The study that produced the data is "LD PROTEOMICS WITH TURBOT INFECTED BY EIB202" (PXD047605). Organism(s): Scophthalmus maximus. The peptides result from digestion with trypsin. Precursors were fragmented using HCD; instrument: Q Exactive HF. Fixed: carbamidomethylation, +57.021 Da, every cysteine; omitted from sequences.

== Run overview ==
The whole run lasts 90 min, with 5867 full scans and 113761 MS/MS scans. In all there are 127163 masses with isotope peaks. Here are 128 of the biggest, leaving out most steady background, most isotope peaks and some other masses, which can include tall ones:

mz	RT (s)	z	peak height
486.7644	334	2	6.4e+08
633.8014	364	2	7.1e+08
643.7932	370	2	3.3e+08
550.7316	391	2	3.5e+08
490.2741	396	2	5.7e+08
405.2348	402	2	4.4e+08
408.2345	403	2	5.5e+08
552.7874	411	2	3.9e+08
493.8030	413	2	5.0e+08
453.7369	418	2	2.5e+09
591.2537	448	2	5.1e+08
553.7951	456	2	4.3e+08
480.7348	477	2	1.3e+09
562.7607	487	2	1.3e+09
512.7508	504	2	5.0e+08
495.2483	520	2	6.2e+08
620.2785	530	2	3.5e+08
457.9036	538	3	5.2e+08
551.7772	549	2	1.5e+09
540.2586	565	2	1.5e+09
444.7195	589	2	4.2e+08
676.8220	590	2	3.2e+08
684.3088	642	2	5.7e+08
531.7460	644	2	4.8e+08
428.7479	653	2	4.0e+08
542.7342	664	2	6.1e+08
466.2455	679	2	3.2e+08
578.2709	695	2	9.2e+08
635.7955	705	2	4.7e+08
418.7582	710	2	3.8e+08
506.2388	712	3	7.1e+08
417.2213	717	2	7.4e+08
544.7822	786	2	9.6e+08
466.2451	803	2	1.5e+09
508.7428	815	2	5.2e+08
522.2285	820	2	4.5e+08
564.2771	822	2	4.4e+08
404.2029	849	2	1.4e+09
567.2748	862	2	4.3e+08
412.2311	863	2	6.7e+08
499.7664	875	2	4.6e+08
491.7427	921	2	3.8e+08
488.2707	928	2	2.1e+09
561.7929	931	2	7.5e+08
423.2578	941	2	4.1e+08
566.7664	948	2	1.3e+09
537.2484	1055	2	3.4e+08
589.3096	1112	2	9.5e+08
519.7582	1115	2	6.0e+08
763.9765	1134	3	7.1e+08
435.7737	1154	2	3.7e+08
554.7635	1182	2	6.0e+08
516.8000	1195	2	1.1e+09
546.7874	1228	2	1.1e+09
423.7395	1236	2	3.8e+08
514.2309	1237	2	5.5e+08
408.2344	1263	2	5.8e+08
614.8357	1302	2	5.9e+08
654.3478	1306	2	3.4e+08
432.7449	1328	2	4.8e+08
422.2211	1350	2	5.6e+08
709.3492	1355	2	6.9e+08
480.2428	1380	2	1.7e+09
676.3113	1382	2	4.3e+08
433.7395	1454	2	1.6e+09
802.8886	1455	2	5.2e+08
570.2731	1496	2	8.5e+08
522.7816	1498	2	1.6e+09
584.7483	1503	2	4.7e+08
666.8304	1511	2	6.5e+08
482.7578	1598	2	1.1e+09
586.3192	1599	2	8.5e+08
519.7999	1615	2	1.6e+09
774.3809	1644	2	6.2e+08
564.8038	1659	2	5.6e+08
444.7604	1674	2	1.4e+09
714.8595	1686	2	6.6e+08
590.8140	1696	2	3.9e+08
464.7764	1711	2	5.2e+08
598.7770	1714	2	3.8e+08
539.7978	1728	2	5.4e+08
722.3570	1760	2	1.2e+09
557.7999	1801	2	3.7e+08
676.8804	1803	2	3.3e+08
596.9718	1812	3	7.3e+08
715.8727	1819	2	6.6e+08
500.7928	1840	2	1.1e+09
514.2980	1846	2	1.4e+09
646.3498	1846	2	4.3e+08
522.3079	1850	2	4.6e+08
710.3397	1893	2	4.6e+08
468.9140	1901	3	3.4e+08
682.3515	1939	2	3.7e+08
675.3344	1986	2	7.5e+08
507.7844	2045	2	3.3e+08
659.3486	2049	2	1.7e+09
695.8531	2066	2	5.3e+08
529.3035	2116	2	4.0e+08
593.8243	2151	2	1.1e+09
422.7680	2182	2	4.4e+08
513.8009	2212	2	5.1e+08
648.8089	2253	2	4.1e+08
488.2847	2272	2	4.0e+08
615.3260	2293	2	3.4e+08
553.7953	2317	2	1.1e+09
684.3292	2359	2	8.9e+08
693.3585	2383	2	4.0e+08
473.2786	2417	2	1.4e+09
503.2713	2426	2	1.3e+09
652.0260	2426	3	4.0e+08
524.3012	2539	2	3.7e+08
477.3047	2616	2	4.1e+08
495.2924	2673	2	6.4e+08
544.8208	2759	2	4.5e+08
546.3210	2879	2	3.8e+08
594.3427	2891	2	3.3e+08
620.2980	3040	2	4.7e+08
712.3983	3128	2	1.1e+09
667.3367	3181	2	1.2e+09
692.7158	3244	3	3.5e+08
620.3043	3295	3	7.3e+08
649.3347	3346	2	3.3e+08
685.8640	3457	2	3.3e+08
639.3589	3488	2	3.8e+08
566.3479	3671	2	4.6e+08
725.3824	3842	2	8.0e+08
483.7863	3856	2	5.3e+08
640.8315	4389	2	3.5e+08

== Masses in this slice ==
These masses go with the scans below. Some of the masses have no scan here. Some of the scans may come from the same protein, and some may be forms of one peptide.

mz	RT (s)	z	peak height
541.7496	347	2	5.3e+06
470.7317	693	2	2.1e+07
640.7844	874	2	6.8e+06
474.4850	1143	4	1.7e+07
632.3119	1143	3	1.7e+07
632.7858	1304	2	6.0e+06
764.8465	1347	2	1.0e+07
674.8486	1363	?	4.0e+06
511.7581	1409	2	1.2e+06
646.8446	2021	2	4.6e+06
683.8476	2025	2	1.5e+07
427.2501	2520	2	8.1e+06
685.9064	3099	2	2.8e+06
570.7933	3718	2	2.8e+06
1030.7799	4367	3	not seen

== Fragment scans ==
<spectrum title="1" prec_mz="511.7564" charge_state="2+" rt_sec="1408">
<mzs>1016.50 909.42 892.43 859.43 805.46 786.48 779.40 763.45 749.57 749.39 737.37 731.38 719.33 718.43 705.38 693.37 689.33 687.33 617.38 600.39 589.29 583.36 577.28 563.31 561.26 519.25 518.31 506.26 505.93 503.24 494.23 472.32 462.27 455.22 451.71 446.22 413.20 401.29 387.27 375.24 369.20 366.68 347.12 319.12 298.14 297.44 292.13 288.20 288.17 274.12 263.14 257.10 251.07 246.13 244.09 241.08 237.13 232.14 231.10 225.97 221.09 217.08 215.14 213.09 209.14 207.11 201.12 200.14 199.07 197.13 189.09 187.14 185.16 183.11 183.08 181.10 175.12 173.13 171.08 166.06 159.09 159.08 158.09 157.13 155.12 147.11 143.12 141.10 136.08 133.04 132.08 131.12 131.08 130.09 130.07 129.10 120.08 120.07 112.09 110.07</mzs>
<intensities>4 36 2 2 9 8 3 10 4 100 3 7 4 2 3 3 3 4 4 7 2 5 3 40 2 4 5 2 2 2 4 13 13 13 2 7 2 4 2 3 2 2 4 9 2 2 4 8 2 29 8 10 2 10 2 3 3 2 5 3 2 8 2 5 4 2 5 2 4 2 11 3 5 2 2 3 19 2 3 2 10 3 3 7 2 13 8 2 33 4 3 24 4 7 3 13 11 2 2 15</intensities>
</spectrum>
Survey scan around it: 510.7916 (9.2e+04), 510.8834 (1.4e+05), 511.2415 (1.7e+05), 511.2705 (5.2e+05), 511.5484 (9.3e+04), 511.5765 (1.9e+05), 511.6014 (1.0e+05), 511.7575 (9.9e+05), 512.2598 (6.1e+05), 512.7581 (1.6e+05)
Annotation: imm(R-17) = 112.09; imm(C(cam)) = 133.04; y1-17 = 158.09; imm(W) = 159.09; int TS-18 = 171.08; int TV-28 = 173.13; y1 = 175.12; int TV-18 = 183.11; int TS = 189.09; int TV = 201.12; a2 = 246.13; b2 = 274.12; int CW-28 = 319.12; int CW = 347.12; y7-18^2 = 446.22; y7^2 = 455.22; y4 = 462.27; prec-17^2 = 503.24; y5 = 563.31; y6 = 749.39; y7 = 909.42
Leading candidate: ICWTSTVR
Confidence: secure, 99%
Runners-up: none
Protein: Amine oxidase (mao, A0A8D3E068)

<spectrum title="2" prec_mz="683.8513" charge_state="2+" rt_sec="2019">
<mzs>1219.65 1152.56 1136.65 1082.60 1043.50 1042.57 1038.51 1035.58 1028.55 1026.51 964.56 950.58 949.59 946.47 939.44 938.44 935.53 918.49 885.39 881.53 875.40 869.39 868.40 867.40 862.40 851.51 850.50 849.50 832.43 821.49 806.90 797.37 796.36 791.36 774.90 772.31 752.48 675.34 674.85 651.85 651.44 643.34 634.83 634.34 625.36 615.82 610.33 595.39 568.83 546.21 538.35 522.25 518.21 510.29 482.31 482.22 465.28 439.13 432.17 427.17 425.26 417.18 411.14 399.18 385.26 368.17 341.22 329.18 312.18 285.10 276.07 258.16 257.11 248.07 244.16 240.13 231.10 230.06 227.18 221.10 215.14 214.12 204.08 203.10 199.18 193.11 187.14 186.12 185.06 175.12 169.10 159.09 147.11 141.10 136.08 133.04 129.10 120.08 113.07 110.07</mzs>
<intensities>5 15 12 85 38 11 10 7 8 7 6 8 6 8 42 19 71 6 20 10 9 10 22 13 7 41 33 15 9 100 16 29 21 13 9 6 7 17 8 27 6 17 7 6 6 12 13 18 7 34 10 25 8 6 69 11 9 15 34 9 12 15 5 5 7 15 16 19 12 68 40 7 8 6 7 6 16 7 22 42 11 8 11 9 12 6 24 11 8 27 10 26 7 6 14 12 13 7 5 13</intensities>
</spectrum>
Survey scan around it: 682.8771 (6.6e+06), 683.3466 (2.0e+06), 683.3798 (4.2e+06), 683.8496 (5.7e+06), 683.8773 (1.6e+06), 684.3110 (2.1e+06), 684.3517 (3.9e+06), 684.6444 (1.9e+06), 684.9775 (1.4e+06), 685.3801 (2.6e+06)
Annotation: imm(H) = 110.07; imm(F) = 120.08; y1 = 175.12; b2-64 = 221.10; a2 = 257.11; b2 = 285.10; b3-64 = 368.17; y3 = 385.26; int HFN = 399.18; b3 = 432.17; y4-17 = 465.28; b4-64 = 482.22; y4 = 482.31; a4 = 518.21; b4 = 546.21; y5 = 595.39; y10^2 = 610.33; prec-64^2 = 651.85; prec-18^2 = 674.85; prec-17^2 = 675.34; b6 = 772.31; y7 = 821.49; b7 = 885.39; y8 = 935.53; y9 = 1082.60; y10 = 1219.65
Leading candidate: M(ox)HFNPELPPLR
Confidence: secure, 99%
Runners-up: none
Protein: Amine oxidase (mao, A0A8D3E068)

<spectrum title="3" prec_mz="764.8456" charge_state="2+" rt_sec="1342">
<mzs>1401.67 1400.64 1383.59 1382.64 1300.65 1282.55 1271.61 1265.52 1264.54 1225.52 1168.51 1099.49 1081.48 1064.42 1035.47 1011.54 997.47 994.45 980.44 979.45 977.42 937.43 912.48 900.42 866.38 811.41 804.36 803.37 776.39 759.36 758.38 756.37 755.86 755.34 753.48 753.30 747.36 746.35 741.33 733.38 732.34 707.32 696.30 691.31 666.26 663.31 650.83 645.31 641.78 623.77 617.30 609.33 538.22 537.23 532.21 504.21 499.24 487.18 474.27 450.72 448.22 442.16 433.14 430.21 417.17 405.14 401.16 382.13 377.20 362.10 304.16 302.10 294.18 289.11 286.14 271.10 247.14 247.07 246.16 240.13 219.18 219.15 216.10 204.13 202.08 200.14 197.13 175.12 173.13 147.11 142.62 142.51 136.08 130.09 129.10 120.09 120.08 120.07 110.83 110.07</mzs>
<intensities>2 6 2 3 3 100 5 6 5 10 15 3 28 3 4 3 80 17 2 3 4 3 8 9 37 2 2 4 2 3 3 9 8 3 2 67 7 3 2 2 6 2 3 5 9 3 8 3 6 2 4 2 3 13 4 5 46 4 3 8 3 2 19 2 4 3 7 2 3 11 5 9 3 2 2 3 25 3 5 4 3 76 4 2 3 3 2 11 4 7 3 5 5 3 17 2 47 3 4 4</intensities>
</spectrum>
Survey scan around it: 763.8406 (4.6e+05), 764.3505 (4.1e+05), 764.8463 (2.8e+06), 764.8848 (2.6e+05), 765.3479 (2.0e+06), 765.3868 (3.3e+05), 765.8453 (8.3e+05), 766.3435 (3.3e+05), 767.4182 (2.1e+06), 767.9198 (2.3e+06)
Annotation: imm(F) = 120.08; y1 = 175.12; int GGS = 202.08; int SQ = 216.10; a2 = 219.15; y2 = 246.16; b2 = 247.14; int GGSS = 289.11; b3 = 304.16; y3 = 377.20; b5-18 = 430.21; b5 = 448.22; y4 = 537.23; y12^2 = 641.78; b7-18 = 645.31; b7 = 663.31; y5 = 666.26; y13^2 = 691.31; y6 = 753.30; b8-18 = 758.38; b8-17 = 759.36; b8 = 776.39; y7 = 866.38; y8-17 = 977.42; y8 = 994.45; y9 = 1081.48; y10 = 1168.51; y11 = 1225.52; y12-18 = 1264.54; b12-18 = 1265.52; y12 = 1282.55
Leading candidate: FVGGSSQISECMAR
Confidence: secure, 99%
Runners-up: none
Protein: Amine oxidase (mao, A0A8D3E068)

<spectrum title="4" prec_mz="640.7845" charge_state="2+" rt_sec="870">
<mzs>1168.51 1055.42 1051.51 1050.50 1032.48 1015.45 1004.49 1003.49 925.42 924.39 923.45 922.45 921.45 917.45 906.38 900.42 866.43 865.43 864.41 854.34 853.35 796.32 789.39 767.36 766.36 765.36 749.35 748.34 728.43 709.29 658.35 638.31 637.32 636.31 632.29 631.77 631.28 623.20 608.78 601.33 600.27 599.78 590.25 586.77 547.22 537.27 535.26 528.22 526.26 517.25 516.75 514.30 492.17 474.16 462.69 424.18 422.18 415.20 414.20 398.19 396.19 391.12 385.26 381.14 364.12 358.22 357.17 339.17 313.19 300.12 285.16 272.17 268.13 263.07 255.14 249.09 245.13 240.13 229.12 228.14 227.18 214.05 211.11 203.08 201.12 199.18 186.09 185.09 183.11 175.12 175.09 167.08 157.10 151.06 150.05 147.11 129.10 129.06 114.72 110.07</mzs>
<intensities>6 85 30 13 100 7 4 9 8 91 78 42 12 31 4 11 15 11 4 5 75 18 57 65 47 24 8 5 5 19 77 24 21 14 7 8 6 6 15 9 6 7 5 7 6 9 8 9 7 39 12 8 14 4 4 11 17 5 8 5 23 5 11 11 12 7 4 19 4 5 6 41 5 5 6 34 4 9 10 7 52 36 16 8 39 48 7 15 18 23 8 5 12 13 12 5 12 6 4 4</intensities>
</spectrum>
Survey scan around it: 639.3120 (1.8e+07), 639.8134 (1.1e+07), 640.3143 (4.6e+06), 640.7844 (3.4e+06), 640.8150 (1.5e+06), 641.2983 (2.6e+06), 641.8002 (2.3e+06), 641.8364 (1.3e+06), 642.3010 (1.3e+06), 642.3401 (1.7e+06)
Annotation: y1 = 175.12; b2-64 = 185.09; b2 = 249.09; y2-17 = 255.14; y2 = 272.17; b3-64 = 300.12; b3 = 364.12; y3 = 385.26; int M(ox)DQ = 391.12; b4-18 = 474.16; b4 = 492.17; y4 = 514.30; y10^2 = 590.25; y5 = 601.33; prec-64^2 = 608.78; y6 = 658.35; y7 = 789.39; y8-17 = 900.42; y8 = 917.45; y9-17 = 1015.45; y9 = 1032.48
Leading candidate: TM(ox)DQMGSEIPR
Confidence: secure, 99%
Runners-up: none
Protein: Amine oxidase (mao, A0A8D3E068)
Likely interfering peptide: EVQGVETISCR (2+, m/z 639.31): b2 = 229.12; b3 = 357.17; b4 = 414.20; y3 = 422.18; y4 = 535.26; y5 = 636.31; y6 = 765.36; y8 = 921.45

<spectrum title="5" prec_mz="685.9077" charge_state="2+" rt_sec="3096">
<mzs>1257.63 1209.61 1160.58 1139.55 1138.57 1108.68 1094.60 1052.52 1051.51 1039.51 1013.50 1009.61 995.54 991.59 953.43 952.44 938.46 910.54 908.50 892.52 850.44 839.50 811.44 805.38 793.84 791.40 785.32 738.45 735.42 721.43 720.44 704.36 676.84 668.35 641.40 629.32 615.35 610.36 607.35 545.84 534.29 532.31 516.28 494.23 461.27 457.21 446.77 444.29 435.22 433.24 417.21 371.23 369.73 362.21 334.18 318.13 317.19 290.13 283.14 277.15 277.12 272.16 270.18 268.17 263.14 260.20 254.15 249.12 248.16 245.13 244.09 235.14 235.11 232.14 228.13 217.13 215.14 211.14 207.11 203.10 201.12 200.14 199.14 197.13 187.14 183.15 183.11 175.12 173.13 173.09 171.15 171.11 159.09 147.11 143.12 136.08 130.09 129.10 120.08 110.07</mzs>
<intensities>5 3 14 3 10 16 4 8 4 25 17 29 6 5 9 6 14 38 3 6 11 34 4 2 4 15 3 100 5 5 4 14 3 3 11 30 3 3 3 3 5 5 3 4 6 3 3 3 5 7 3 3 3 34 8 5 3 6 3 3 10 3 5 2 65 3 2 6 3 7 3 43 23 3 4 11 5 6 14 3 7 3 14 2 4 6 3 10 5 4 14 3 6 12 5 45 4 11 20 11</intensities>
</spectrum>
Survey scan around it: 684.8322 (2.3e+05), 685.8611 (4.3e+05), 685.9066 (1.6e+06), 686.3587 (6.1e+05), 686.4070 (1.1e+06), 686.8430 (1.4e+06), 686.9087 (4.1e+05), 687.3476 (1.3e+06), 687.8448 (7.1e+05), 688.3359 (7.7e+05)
Annotation: y1-18 = 129.10; y1-17 = 130.09; imm(Y) = 136.08; int VA-28 = 143.12; y1 = 147.11; int VA = 171.11; int VV-28 = 171.15; int AT = 173.09; int VV = 199.14; int LN-28 = 200.14; int LN = 228.13; a2 = 235.14; b2-18 = 245.13; int VAT-18 = 254.15; y2 = 260.20; b2 = 263.14; int PGL = 268.17; int VVA = 270.18; int VAT = 272.16; b3 = 362.21; y7^2 = 369.73; int VVAT = 371.23; y9-18^2 = 446.77; b4 = 461.27; b5 = 532.31; y11-18^2 = 545.84; b6-18 = 615.35; y6 = 641.40; y7-17 = 721.43; y7 = 738.45; y8 = 839.50; y9-18 = 892.52; y9 = 910.54; y10-18 = 991.59; y10 = 1009.61; y11 = 1108.68
Leading candidate: YVVVATPPGLNLK
Confidence: secure, 99%
Runners-up: none
Protein: Amine oxidase (mao, A0A8D3E068)
Likely interfering peptide: YAVTFSPLMDTK (2+, m/z 686.85): b2 = 235.11; y2 = 248.16; b3 = 334.18; b4 = 435.22; y4 = 494.23; y6 = 704.36; y7 = 791.40; y8 = 938.46; y9 = 1039.51; y11 = 1209.61

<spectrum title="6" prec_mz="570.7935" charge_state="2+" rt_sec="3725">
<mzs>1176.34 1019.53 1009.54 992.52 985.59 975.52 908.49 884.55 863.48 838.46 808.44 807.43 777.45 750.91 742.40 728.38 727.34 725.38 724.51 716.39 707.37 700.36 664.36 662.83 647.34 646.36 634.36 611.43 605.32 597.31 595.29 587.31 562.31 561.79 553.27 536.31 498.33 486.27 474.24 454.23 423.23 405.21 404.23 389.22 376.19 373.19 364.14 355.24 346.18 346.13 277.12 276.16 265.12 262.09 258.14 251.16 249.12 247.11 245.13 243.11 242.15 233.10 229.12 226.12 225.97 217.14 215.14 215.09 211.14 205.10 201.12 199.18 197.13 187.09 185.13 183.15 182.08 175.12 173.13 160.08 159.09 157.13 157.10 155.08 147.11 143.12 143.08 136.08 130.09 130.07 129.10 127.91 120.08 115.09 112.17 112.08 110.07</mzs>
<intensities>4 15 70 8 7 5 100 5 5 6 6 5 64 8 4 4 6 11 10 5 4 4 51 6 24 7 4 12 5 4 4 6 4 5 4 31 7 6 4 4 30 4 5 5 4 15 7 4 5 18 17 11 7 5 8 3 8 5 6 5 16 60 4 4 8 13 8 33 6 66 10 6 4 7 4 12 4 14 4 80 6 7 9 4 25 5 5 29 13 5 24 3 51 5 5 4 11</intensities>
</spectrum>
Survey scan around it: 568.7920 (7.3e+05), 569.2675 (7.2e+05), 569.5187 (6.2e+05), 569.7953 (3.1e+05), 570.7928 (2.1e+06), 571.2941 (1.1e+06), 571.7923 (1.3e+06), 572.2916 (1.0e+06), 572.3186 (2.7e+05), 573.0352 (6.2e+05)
Annotation: imm(F) = 120.08; y1-18 = 129.10; y1-17 = 130.09; y1 = 147.11; a2 = 205.10; b2-18 = 215.09; int ML-28 = 217.14; b2 = 233.10; int LQ = 242.15; int ML = 245.13; int FE-28 = 249.12; y2-18 = 258.14; y2 = 276.16; int FE = 277.12; b3-18 = 346.13; int TML = 346.18; int LQL = 355.24; b3 = 364.14; int MLQ = 373.19; y6^2 = 389.22; y3-18 = 405.21; y3 = 423.23; int TMLQ = 474.24; int MLQL = 486.27; y4 = 536.31; prec-18^2 = 561.79; y5-18 = 646.36; y5-17 = 647.34; y5 = 664.36; b6-18 = 700.36; y6 = 777.45; y7 = 908.49; y8-17 = 992.52; y8 = 1009.54
Leading candidate: MTMLQLFEK
Confidence: secure, 99%
Runners-up: none
Protein: Amine oxidase (mao, A0A8D3E068)

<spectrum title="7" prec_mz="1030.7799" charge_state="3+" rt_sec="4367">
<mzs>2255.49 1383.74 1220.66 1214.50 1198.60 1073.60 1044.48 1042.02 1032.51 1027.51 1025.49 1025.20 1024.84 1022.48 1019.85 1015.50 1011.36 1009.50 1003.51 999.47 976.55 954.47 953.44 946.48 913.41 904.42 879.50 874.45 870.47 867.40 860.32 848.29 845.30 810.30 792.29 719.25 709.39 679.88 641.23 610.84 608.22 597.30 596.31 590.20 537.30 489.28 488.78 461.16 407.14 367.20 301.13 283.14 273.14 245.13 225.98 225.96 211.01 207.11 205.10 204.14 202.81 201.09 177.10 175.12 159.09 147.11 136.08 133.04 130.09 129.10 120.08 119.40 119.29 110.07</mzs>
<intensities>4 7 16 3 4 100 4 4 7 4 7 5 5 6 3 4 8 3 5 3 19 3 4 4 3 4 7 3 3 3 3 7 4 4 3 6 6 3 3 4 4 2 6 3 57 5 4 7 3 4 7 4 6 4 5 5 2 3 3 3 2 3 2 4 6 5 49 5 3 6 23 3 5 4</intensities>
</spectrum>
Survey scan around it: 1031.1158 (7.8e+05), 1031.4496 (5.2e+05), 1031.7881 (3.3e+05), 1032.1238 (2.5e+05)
Annotation: imm(F) = 120.08; y1-18 = 129.10; y1-17 = 130.09; imm(C(cam)) = 133.04; imm(Y) = 136.08; y1 = 147.11; imm(W) = 159.09; y2 = 204.14; int FP = 245.13; a2 = 273.14; b2 = 301.13; y3 = 367.20; b3 = 461.16; y9^2 = 488.78; y10^2 = 537.30; b4 = 590.20; y5 = 596.31; y11^2 = 610.84; y6 = 709.39; b5 = 719.25; b6 = 848.29; y8 = 879.50; y9 = 976.55; b7 = 1011.36; y10 = 1073.60; y11 = 1220.66; y12 = 1383.74
Leading candidate: NWCEEEYSGGCYTAYFPPGILTQYGK
Confidence: secure, 99%
Runners-up: none
Protein: Amine oxidase (mao, A0A8D3E068)

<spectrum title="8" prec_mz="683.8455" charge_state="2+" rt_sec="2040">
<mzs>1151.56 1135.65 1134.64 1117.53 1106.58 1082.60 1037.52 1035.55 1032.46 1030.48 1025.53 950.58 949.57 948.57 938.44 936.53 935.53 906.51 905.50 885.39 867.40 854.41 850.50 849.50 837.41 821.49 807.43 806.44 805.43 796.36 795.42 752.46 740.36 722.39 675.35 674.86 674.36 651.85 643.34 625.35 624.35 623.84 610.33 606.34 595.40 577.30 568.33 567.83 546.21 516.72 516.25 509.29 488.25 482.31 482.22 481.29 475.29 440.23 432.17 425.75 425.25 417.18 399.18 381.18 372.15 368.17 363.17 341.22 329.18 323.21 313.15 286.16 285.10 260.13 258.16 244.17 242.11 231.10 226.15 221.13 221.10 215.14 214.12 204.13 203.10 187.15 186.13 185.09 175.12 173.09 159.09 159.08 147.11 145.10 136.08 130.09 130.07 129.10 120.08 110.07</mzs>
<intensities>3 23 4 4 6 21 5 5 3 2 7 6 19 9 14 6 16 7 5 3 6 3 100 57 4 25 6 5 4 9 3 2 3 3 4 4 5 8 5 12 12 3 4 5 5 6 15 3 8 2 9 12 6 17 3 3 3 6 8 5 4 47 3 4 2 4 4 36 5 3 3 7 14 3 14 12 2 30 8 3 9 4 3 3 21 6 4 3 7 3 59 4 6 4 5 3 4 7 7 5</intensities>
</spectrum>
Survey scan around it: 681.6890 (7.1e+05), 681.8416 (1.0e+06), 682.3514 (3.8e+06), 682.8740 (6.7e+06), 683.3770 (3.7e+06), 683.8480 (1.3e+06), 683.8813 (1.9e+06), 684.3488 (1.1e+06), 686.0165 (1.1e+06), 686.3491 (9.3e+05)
Same precursor as scan 2 and at about the same time. Shared peaks include that scan's b7, y1, y4, y5, y7, y8, y9 and y10^2.
Annotation: imm(H) = 110.07; imm(F) = 120.08; y1 = 175.12; b2-64 = 221.10; b2 = 285.10; b3-64 = 368.17; b3 = 432.17; b4-64 = 482.22; y4 = 482.31; b4 = 546.21; y5 = 595.40; y10^2 = 610.33; prec-64^2 = 651.85; prec-18^2 = 674.86; prec-17^2 = 675.35; y7 = 821.49; b7 = 885.39; y8 = 935.53; y9 = 1082.60
Leading candidate: M(ox)HFNPELPPLR
Confidence: probable, 90%
Runners-up: none
Protein: Amine oxidase (mao, A0A8D3E068)
Likely interfering peptide: TEWVPKPWPPK (2+, m/z 682.88): y1 = 147.11; b2 = 231.10; y2 = 244.17; y3 = 341.22; b3 = 417.18; b4 = 516.25; y5 = 624.35; y7 = 849.50; y8 = 948.57; y9 = 1134.64

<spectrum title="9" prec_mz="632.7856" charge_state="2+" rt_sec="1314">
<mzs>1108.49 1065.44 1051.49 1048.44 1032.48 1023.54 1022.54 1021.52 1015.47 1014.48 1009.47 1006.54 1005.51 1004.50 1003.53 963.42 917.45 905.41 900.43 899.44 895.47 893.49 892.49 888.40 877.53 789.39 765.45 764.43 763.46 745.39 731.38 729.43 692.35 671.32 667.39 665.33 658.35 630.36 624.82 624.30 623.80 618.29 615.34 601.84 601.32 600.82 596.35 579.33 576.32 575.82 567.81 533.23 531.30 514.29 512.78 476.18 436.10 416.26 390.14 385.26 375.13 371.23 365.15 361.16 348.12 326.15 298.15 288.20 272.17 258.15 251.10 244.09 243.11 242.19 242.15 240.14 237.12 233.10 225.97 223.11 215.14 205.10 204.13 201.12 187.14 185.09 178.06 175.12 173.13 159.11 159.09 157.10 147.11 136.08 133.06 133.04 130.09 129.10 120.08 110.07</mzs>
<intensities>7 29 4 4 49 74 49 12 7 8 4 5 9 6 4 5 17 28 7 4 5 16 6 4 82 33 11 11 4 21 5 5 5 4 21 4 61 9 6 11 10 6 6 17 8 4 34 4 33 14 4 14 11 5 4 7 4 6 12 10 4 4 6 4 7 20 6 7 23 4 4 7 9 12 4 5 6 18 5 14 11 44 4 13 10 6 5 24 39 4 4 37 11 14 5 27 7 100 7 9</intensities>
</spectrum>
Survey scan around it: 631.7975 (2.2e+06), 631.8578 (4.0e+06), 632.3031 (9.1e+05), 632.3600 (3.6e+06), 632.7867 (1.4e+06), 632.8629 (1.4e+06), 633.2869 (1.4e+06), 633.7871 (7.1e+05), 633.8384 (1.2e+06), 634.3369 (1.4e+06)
Relative to scan 4, this peptide measures about 16.00 Da lighter. Recurring here: scan 4's y2, y3, y4, y5, y6, y7, y8 and y9. Shifted by that mass: that scan's b2 to 233.10, b3 to 348.12, b4 to 476.18.
Annotation: y1 = 175.12; a2 = 205.10; b2 = 233.10; y2 = 272.17; b3 = 348.12; int MDQ = 375.13; y3 = 385.26; b4 = 476.18; y4 = 514.29; y5 = 601.32; y6 = 658.35; y7 = 789.39; y8-18 = 899.44; y8-17 = 900.43; y8 = 917.45; y9 = 1032.48
Leading candidate: TMDQMGSEIPR
Confidence: secure, 99%
Runners-up: none
Protein: Amine oxidase (mao, A0A8D3E068)
Likely interfering peptide: SLCCDVDQLR (2+, m/z 633.29): b2 = 201.12; y2 = 288.20; b3 = 361.16; y3 = 416.26; y5 = 630.36; y6 = 745.39; y7 = 905.41; y8 = 1065.44

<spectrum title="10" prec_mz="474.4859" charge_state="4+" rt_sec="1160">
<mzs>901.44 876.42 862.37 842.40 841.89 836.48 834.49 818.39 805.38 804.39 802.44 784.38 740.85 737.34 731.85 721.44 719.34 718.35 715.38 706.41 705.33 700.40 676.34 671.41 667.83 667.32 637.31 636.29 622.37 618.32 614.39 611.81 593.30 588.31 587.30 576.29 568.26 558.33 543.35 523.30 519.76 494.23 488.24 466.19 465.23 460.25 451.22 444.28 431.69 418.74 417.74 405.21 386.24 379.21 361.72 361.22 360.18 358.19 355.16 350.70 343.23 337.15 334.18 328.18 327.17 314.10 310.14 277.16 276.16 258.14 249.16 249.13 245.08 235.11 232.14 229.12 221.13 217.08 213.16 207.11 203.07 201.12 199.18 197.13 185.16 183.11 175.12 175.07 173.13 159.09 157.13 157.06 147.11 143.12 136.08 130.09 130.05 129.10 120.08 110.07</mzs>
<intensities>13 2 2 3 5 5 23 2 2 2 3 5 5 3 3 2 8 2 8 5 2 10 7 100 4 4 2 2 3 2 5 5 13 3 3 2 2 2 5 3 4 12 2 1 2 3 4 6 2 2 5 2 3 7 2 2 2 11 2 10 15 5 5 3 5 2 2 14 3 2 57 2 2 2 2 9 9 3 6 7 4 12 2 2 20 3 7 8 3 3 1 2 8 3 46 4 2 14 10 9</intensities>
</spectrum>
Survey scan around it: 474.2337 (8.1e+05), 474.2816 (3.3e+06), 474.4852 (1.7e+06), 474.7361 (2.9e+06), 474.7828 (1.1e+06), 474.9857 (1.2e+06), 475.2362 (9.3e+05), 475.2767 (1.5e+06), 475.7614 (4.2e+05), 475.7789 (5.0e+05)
Annotation: imm(H) = 110.07; y1-18 = 129.10; y1-17 = 130.09; imm(Y) = 136.08; y1 = 147.11; a2 = 185.16; b2 = 213.16; y2-18 = 258.14; y2 = 276.16; b3 = 328.18; y7^2 = 451.22; y12^3 = 494.23; y8^2 = 519.76; y4 = 568.26; y9^2 = 576.29; y10^2 = 611.81; y11-18^2 = 667.32; y11-17^2 = 667.83; y11^2 = 676.34; y5 = 705.33; y12-18^2 = 731.85; y12^2 = 740.85; y13^2 = 784.38; y6 = 804.39; y14^2 = 841.89; y7 = 901.44
Leading candidate: VLDSEEALHPVHYEEK
Confidence: secure, 99%
Runners-up: none
Protein: Amine oxidase (mao, A0A8D3E068)
Likely interfering peptide: LYGAVTPVK (2+, m/z 474.28): b2 = 277.16; b3 = 334.18; y3 = 343.23; b4 = 405.21; y4 = 444.28; y5 = 543.35; y6 = 614.39; y7 = 671.41

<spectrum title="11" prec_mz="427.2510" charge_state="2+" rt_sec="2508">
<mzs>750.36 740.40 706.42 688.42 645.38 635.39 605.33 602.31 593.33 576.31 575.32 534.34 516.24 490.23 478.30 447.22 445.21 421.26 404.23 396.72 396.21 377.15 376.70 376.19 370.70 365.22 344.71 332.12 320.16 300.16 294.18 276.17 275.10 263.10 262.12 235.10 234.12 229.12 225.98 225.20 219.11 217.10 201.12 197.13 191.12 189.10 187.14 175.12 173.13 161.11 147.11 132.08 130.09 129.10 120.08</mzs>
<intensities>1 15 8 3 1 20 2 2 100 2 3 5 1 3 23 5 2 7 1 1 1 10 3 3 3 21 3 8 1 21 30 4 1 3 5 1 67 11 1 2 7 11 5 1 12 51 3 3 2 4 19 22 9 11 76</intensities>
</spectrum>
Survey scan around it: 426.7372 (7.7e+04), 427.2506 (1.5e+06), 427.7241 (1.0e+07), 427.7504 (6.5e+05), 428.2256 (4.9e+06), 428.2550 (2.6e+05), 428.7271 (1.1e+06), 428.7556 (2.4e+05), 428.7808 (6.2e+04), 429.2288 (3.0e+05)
Annotation: imm(F) = 120.08; y1 = 175.12; a2 = 191.12; b2 = 219.11; b3 = 320.16; y6-18^2 = 344.71; y3-17 = 404.23; y3 = 421.26; y4 = 534.34; y5 = 635.39; y6-18 = 688.42; y6 = 706.42
Leading candidate: FATLFVR
Confidence: secure, 99%
Runners-up: none
Protein: Amine oxidase (mao, A0A8D3E068)

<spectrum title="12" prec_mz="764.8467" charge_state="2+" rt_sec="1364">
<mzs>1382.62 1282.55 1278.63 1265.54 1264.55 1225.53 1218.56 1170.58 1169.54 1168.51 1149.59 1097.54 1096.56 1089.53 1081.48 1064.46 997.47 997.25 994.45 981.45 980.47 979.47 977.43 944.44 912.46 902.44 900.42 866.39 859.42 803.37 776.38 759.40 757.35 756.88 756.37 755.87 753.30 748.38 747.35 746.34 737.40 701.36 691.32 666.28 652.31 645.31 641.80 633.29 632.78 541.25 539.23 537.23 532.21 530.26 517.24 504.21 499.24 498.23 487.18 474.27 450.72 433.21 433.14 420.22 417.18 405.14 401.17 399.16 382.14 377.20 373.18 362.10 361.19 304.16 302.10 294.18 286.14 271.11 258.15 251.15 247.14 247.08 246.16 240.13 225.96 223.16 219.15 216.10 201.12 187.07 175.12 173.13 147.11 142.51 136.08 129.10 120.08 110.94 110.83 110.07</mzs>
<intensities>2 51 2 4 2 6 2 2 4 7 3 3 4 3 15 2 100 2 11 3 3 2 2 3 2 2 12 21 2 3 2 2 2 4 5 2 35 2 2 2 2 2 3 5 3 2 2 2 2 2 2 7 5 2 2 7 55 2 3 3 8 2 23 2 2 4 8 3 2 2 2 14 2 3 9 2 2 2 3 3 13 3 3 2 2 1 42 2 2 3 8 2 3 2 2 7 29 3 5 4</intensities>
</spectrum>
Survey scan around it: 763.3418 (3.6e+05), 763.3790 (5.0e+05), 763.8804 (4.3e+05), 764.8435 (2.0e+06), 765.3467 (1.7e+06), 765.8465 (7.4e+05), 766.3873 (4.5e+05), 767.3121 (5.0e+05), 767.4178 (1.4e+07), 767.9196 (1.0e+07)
The same precursor as scan 3 and at about the same time. The peaks in common include scan 3's y6, y7, y8, y9, y10, y11, y12 and y13^2.
Annotation: imm(F) = 120.08; int IS-28 = 173.13; y1 = 175.12; int IS = 201.12; int SQ = 216.10; a2 = 219.15; y2 = 246.16; b2 = 247.14; b3 = 304.16; b4 = 361.19; y3 = 377.20; b6-18 = 517.24; y4 = 537.23; y9^2 = 541.25; y12-18^2 = 632.78; b7-18 = 645.31; y5 = 666.28; y13^2 = 691.32; y6 = 753.30; y7 = 866.39; y8 = 994.45; y9-17 = 1064.46; y9 = 1081.48; y10 = 1168.51; y11 = 1225.53; y12-18 = 1264.55; b12-18 = 1265.54; y12 = 1282.55
Leading candidate: FVGGSSQISECMAR
Confidence: secure, 99%
Runners-up: none
Protein: Amine oxidase (mao, A0A8D3E068)

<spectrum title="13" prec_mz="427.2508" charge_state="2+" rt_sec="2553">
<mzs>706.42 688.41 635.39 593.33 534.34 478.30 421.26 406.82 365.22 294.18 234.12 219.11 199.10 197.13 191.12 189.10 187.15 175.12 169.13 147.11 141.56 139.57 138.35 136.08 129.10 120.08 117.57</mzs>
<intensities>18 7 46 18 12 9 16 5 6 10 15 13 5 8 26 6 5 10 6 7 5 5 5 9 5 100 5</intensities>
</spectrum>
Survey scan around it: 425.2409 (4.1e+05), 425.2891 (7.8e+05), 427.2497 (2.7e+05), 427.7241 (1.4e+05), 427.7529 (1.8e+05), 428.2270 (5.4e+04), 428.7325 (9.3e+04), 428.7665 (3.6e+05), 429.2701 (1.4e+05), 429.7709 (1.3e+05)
The same precursor as scan 11. Recurring here: that scan's b2, y1, y3, y4, y5 and y6.
Annotation: imm(F) = 120.08; y1 = 175.12; a2 = 191.12; b2 = 219.11; y3 = 421.26; y4 = 534.34; y5 = 635.39; y6-18 = 688.41; y6 = 706.42
Leading candidate: FATLFVR
Confidence: secure, 99%
Runners-up: none
Protein: Amine oxidase (mao, A0A8D3E068)

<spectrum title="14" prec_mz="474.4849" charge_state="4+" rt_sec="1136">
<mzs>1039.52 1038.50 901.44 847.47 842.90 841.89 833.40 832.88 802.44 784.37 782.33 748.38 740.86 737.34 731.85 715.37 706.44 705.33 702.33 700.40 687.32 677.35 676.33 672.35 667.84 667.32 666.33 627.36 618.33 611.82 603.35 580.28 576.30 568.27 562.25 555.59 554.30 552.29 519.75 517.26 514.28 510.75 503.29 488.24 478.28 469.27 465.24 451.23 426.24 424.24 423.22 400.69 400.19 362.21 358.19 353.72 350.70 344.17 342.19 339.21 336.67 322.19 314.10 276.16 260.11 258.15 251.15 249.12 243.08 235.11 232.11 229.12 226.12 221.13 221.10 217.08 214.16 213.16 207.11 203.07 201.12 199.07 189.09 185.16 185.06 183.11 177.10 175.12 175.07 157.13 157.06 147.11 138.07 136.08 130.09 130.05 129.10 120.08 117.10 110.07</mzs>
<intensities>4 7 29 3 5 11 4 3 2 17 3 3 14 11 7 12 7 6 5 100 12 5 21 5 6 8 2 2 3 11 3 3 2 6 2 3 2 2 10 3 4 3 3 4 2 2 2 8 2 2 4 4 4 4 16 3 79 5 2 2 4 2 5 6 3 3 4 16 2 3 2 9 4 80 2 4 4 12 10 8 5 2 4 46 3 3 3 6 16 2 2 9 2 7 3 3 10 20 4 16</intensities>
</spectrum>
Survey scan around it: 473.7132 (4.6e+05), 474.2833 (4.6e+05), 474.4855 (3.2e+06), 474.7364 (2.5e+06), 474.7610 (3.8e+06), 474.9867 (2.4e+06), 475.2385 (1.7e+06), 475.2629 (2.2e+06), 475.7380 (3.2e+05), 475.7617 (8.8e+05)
Same precursor as scan 10 and at about the same time. Shared peaks include that scan's y7^2, y8^2, y9^2, y10^2, y11^2, y12^2, y13^2 and y14^2.
Annotation: imm(H) = 110.07; y1-18 = 129.10; y1-17 = 130.09; imm(Y) = 136.08; y1 = 147.11; a2 = 185.16; b2 = 213.16; y2-18 = 258.15; y2 = 276.16; int ALH = 322.19; y7^2 = 451.23; y8-18^2 = 510.75; y8^2 = 519.75; y4 = 568.27; y9^2 = 576.30; y10^2 = 611.82; y11-18^2 = 667.32; y11^2 = 676.33; y5 = 705.33; y12-18^2 = 731.85; y12^2 = 740.86; y13^2 = 784.37; y14-18^2 = 832.88; y14^2 = 841.89; y7 = 901.44; y8 = 1038.50
Leading candidate: VLDSEEALHPVHYEEK
Confidence: secure, 99%
Runners-up: none
Protein: Amine oxidase (mao, A0A8D3E068)

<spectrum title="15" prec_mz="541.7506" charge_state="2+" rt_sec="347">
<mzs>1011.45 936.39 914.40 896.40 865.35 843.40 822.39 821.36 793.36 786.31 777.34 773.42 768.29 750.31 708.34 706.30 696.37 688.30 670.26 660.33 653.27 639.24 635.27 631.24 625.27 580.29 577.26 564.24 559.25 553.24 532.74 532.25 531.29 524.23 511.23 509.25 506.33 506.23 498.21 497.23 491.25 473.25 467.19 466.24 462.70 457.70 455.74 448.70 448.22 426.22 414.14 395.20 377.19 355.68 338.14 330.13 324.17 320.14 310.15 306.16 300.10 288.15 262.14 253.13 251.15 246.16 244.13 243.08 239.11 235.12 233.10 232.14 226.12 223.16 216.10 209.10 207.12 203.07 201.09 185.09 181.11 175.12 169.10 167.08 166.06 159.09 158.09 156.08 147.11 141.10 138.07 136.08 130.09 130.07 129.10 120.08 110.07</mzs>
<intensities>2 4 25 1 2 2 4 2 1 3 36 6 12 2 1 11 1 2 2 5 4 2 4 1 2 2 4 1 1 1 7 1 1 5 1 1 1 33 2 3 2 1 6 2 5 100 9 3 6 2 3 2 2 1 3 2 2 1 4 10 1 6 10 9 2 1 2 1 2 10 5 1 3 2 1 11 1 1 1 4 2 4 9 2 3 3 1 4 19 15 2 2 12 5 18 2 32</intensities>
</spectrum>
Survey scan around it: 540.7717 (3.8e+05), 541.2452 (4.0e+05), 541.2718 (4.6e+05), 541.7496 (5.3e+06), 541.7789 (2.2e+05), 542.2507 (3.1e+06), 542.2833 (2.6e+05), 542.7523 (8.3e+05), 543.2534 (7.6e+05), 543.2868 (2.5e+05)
Annotation: imm(H) = 110.07; y1-18 = 129.10; y1-17 = 130.09; a2 = 141.10; y1 = 147.11; imm(W) = 159.09; b2 = 169.10; int HA-28 = 181.11; int AE = 201.09; int PH-28 = 207.12; int HA = 209.10; int PH = 235.12; y2-18 = 244.13; y2 = 262.14; b3-18 = 288.15; b3 = 306.16; int HAE-18 = 320.14; int AEE = 330.13; int HAE = 338.14; b4 = 377.19; y3 = 448.22; y7-18^2 = 448.70; y7^2 = 457.70; int HAEE = 467.19; y8-18^2 = 497.23; b5 = 506.23; prec-18^2 = 532.74; y4-18 = 559.25; int PHAEE = 564.24; y4 = 577.26; y5-18 = 688.30; y5 = 706.30; y6 = 777.34; a7 = 793.36; b7 = 821.36; y7-18 = 896.40; y7 = 914.40; b8 = 936.39; y8 = 1011.45
Leading candidate: APHAEEWDK
Confidence: secure, 99%
Runners-up: none
Protein: Amine oxidase (mao, A0A8D3E068)
Likely interfering peptide: EMGGGANAAAPH (2+, m/z 541.74): y1 = 156.08; y2 = 253.13; y3 = 324.17; y4 = 395.20; y5 = 466.24; y6 = 580.29; y8 = 708.34; y10 = 822.39

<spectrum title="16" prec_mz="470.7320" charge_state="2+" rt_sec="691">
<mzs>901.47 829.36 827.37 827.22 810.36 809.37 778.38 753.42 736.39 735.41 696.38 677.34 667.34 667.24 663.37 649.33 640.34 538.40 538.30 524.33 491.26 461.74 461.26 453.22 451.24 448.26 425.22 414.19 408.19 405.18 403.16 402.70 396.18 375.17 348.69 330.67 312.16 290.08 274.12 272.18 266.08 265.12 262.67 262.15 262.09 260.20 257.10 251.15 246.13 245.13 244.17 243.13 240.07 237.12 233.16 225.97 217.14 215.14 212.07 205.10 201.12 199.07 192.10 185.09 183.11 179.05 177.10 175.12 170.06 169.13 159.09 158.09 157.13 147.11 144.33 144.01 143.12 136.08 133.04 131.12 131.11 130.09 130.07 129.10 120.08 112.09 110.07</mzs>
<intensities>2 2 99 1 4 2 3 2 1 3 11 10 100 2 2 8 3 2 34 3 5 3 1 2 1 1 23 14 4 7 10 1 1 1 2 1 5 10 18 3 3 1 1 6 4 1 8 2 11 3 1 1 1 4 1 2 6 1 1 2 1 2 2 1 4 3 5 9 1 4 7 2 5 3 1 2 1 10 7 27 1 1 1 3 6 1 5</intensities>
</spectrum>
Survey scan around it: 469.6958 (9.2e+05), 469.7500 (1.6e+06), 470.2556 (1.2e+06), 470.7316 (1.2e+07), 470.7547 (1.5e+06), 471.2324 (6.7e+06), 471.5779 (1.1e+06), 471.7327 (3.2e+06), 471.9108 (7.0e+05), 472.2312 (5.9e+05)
Annotation: imm(R-17) = 112.09; imm(C(cam)) = 133.04; imm(Y) = 136.08; y1-17 = 158.09; y1 = 175.12; int EI-28 = 215.14; int EI = 243.13; y2-17 = 245.13; a2 = 246.13; int CE-28 = 262.09; y2 = 262.15; b2 = 274.12; int CE = 290.08; a3 = 375.17; b3 = 403.16; y6-18^2 = 405.18; y3-17 = 408.19; y6^2 = 414.19; y3 = 425.22; y4 = 538.30; y5-18 = 649.33; y5 = 667.34; y6-18 = 809.37; y6 = 827.37
Leading candidate: ICEIYSR
Confidence: secure, 99%
Runners-up: none
Protein: Amine oxidase (mao, A0A8D3E068)

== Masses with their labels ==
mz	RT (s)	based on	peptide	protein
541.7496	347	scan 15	APHAEEWDK	mao
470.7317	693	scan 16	ICEIYSR	mao
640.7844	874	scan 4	TM(ox)DQMGSEIPR	mao
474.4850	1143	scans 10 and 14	VLDSEEALHPVHYEEK	mao
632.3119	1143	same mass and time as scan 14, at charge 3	VLDSEEALHPVHYEEK	mao
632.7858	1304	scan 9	TMDQMGSEIPR	mao
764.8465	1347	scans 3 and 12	FVGGSSQISECMAR	mao
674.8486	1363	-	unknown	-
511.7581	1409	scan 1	ICWTSTVR	mao
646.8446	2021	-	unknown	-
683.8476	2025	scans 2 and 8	M(ox)HFNPELPPLR	mao
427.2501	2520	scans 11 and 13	FATLFVR	mao
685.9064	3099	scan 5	YVVVATPPGLNLK	mao
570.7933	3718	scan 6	MTMLQLFEK	mao
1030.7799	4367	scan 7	NWCEEEYSGGCYTAYFPPGILTQYGK	mao

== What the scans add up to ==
- Scans 1, 2, 3, 4, 5, 6, 7, 8, 9, 10, 11, 12, 13, 14, 15 and 16: 11 peptides of Amine oxidase (mao, A0A8D3E068). These scans cover residues 135-145, 151-176, 178-184, 224-237, 273-296 and 378-426 of its 535 residues.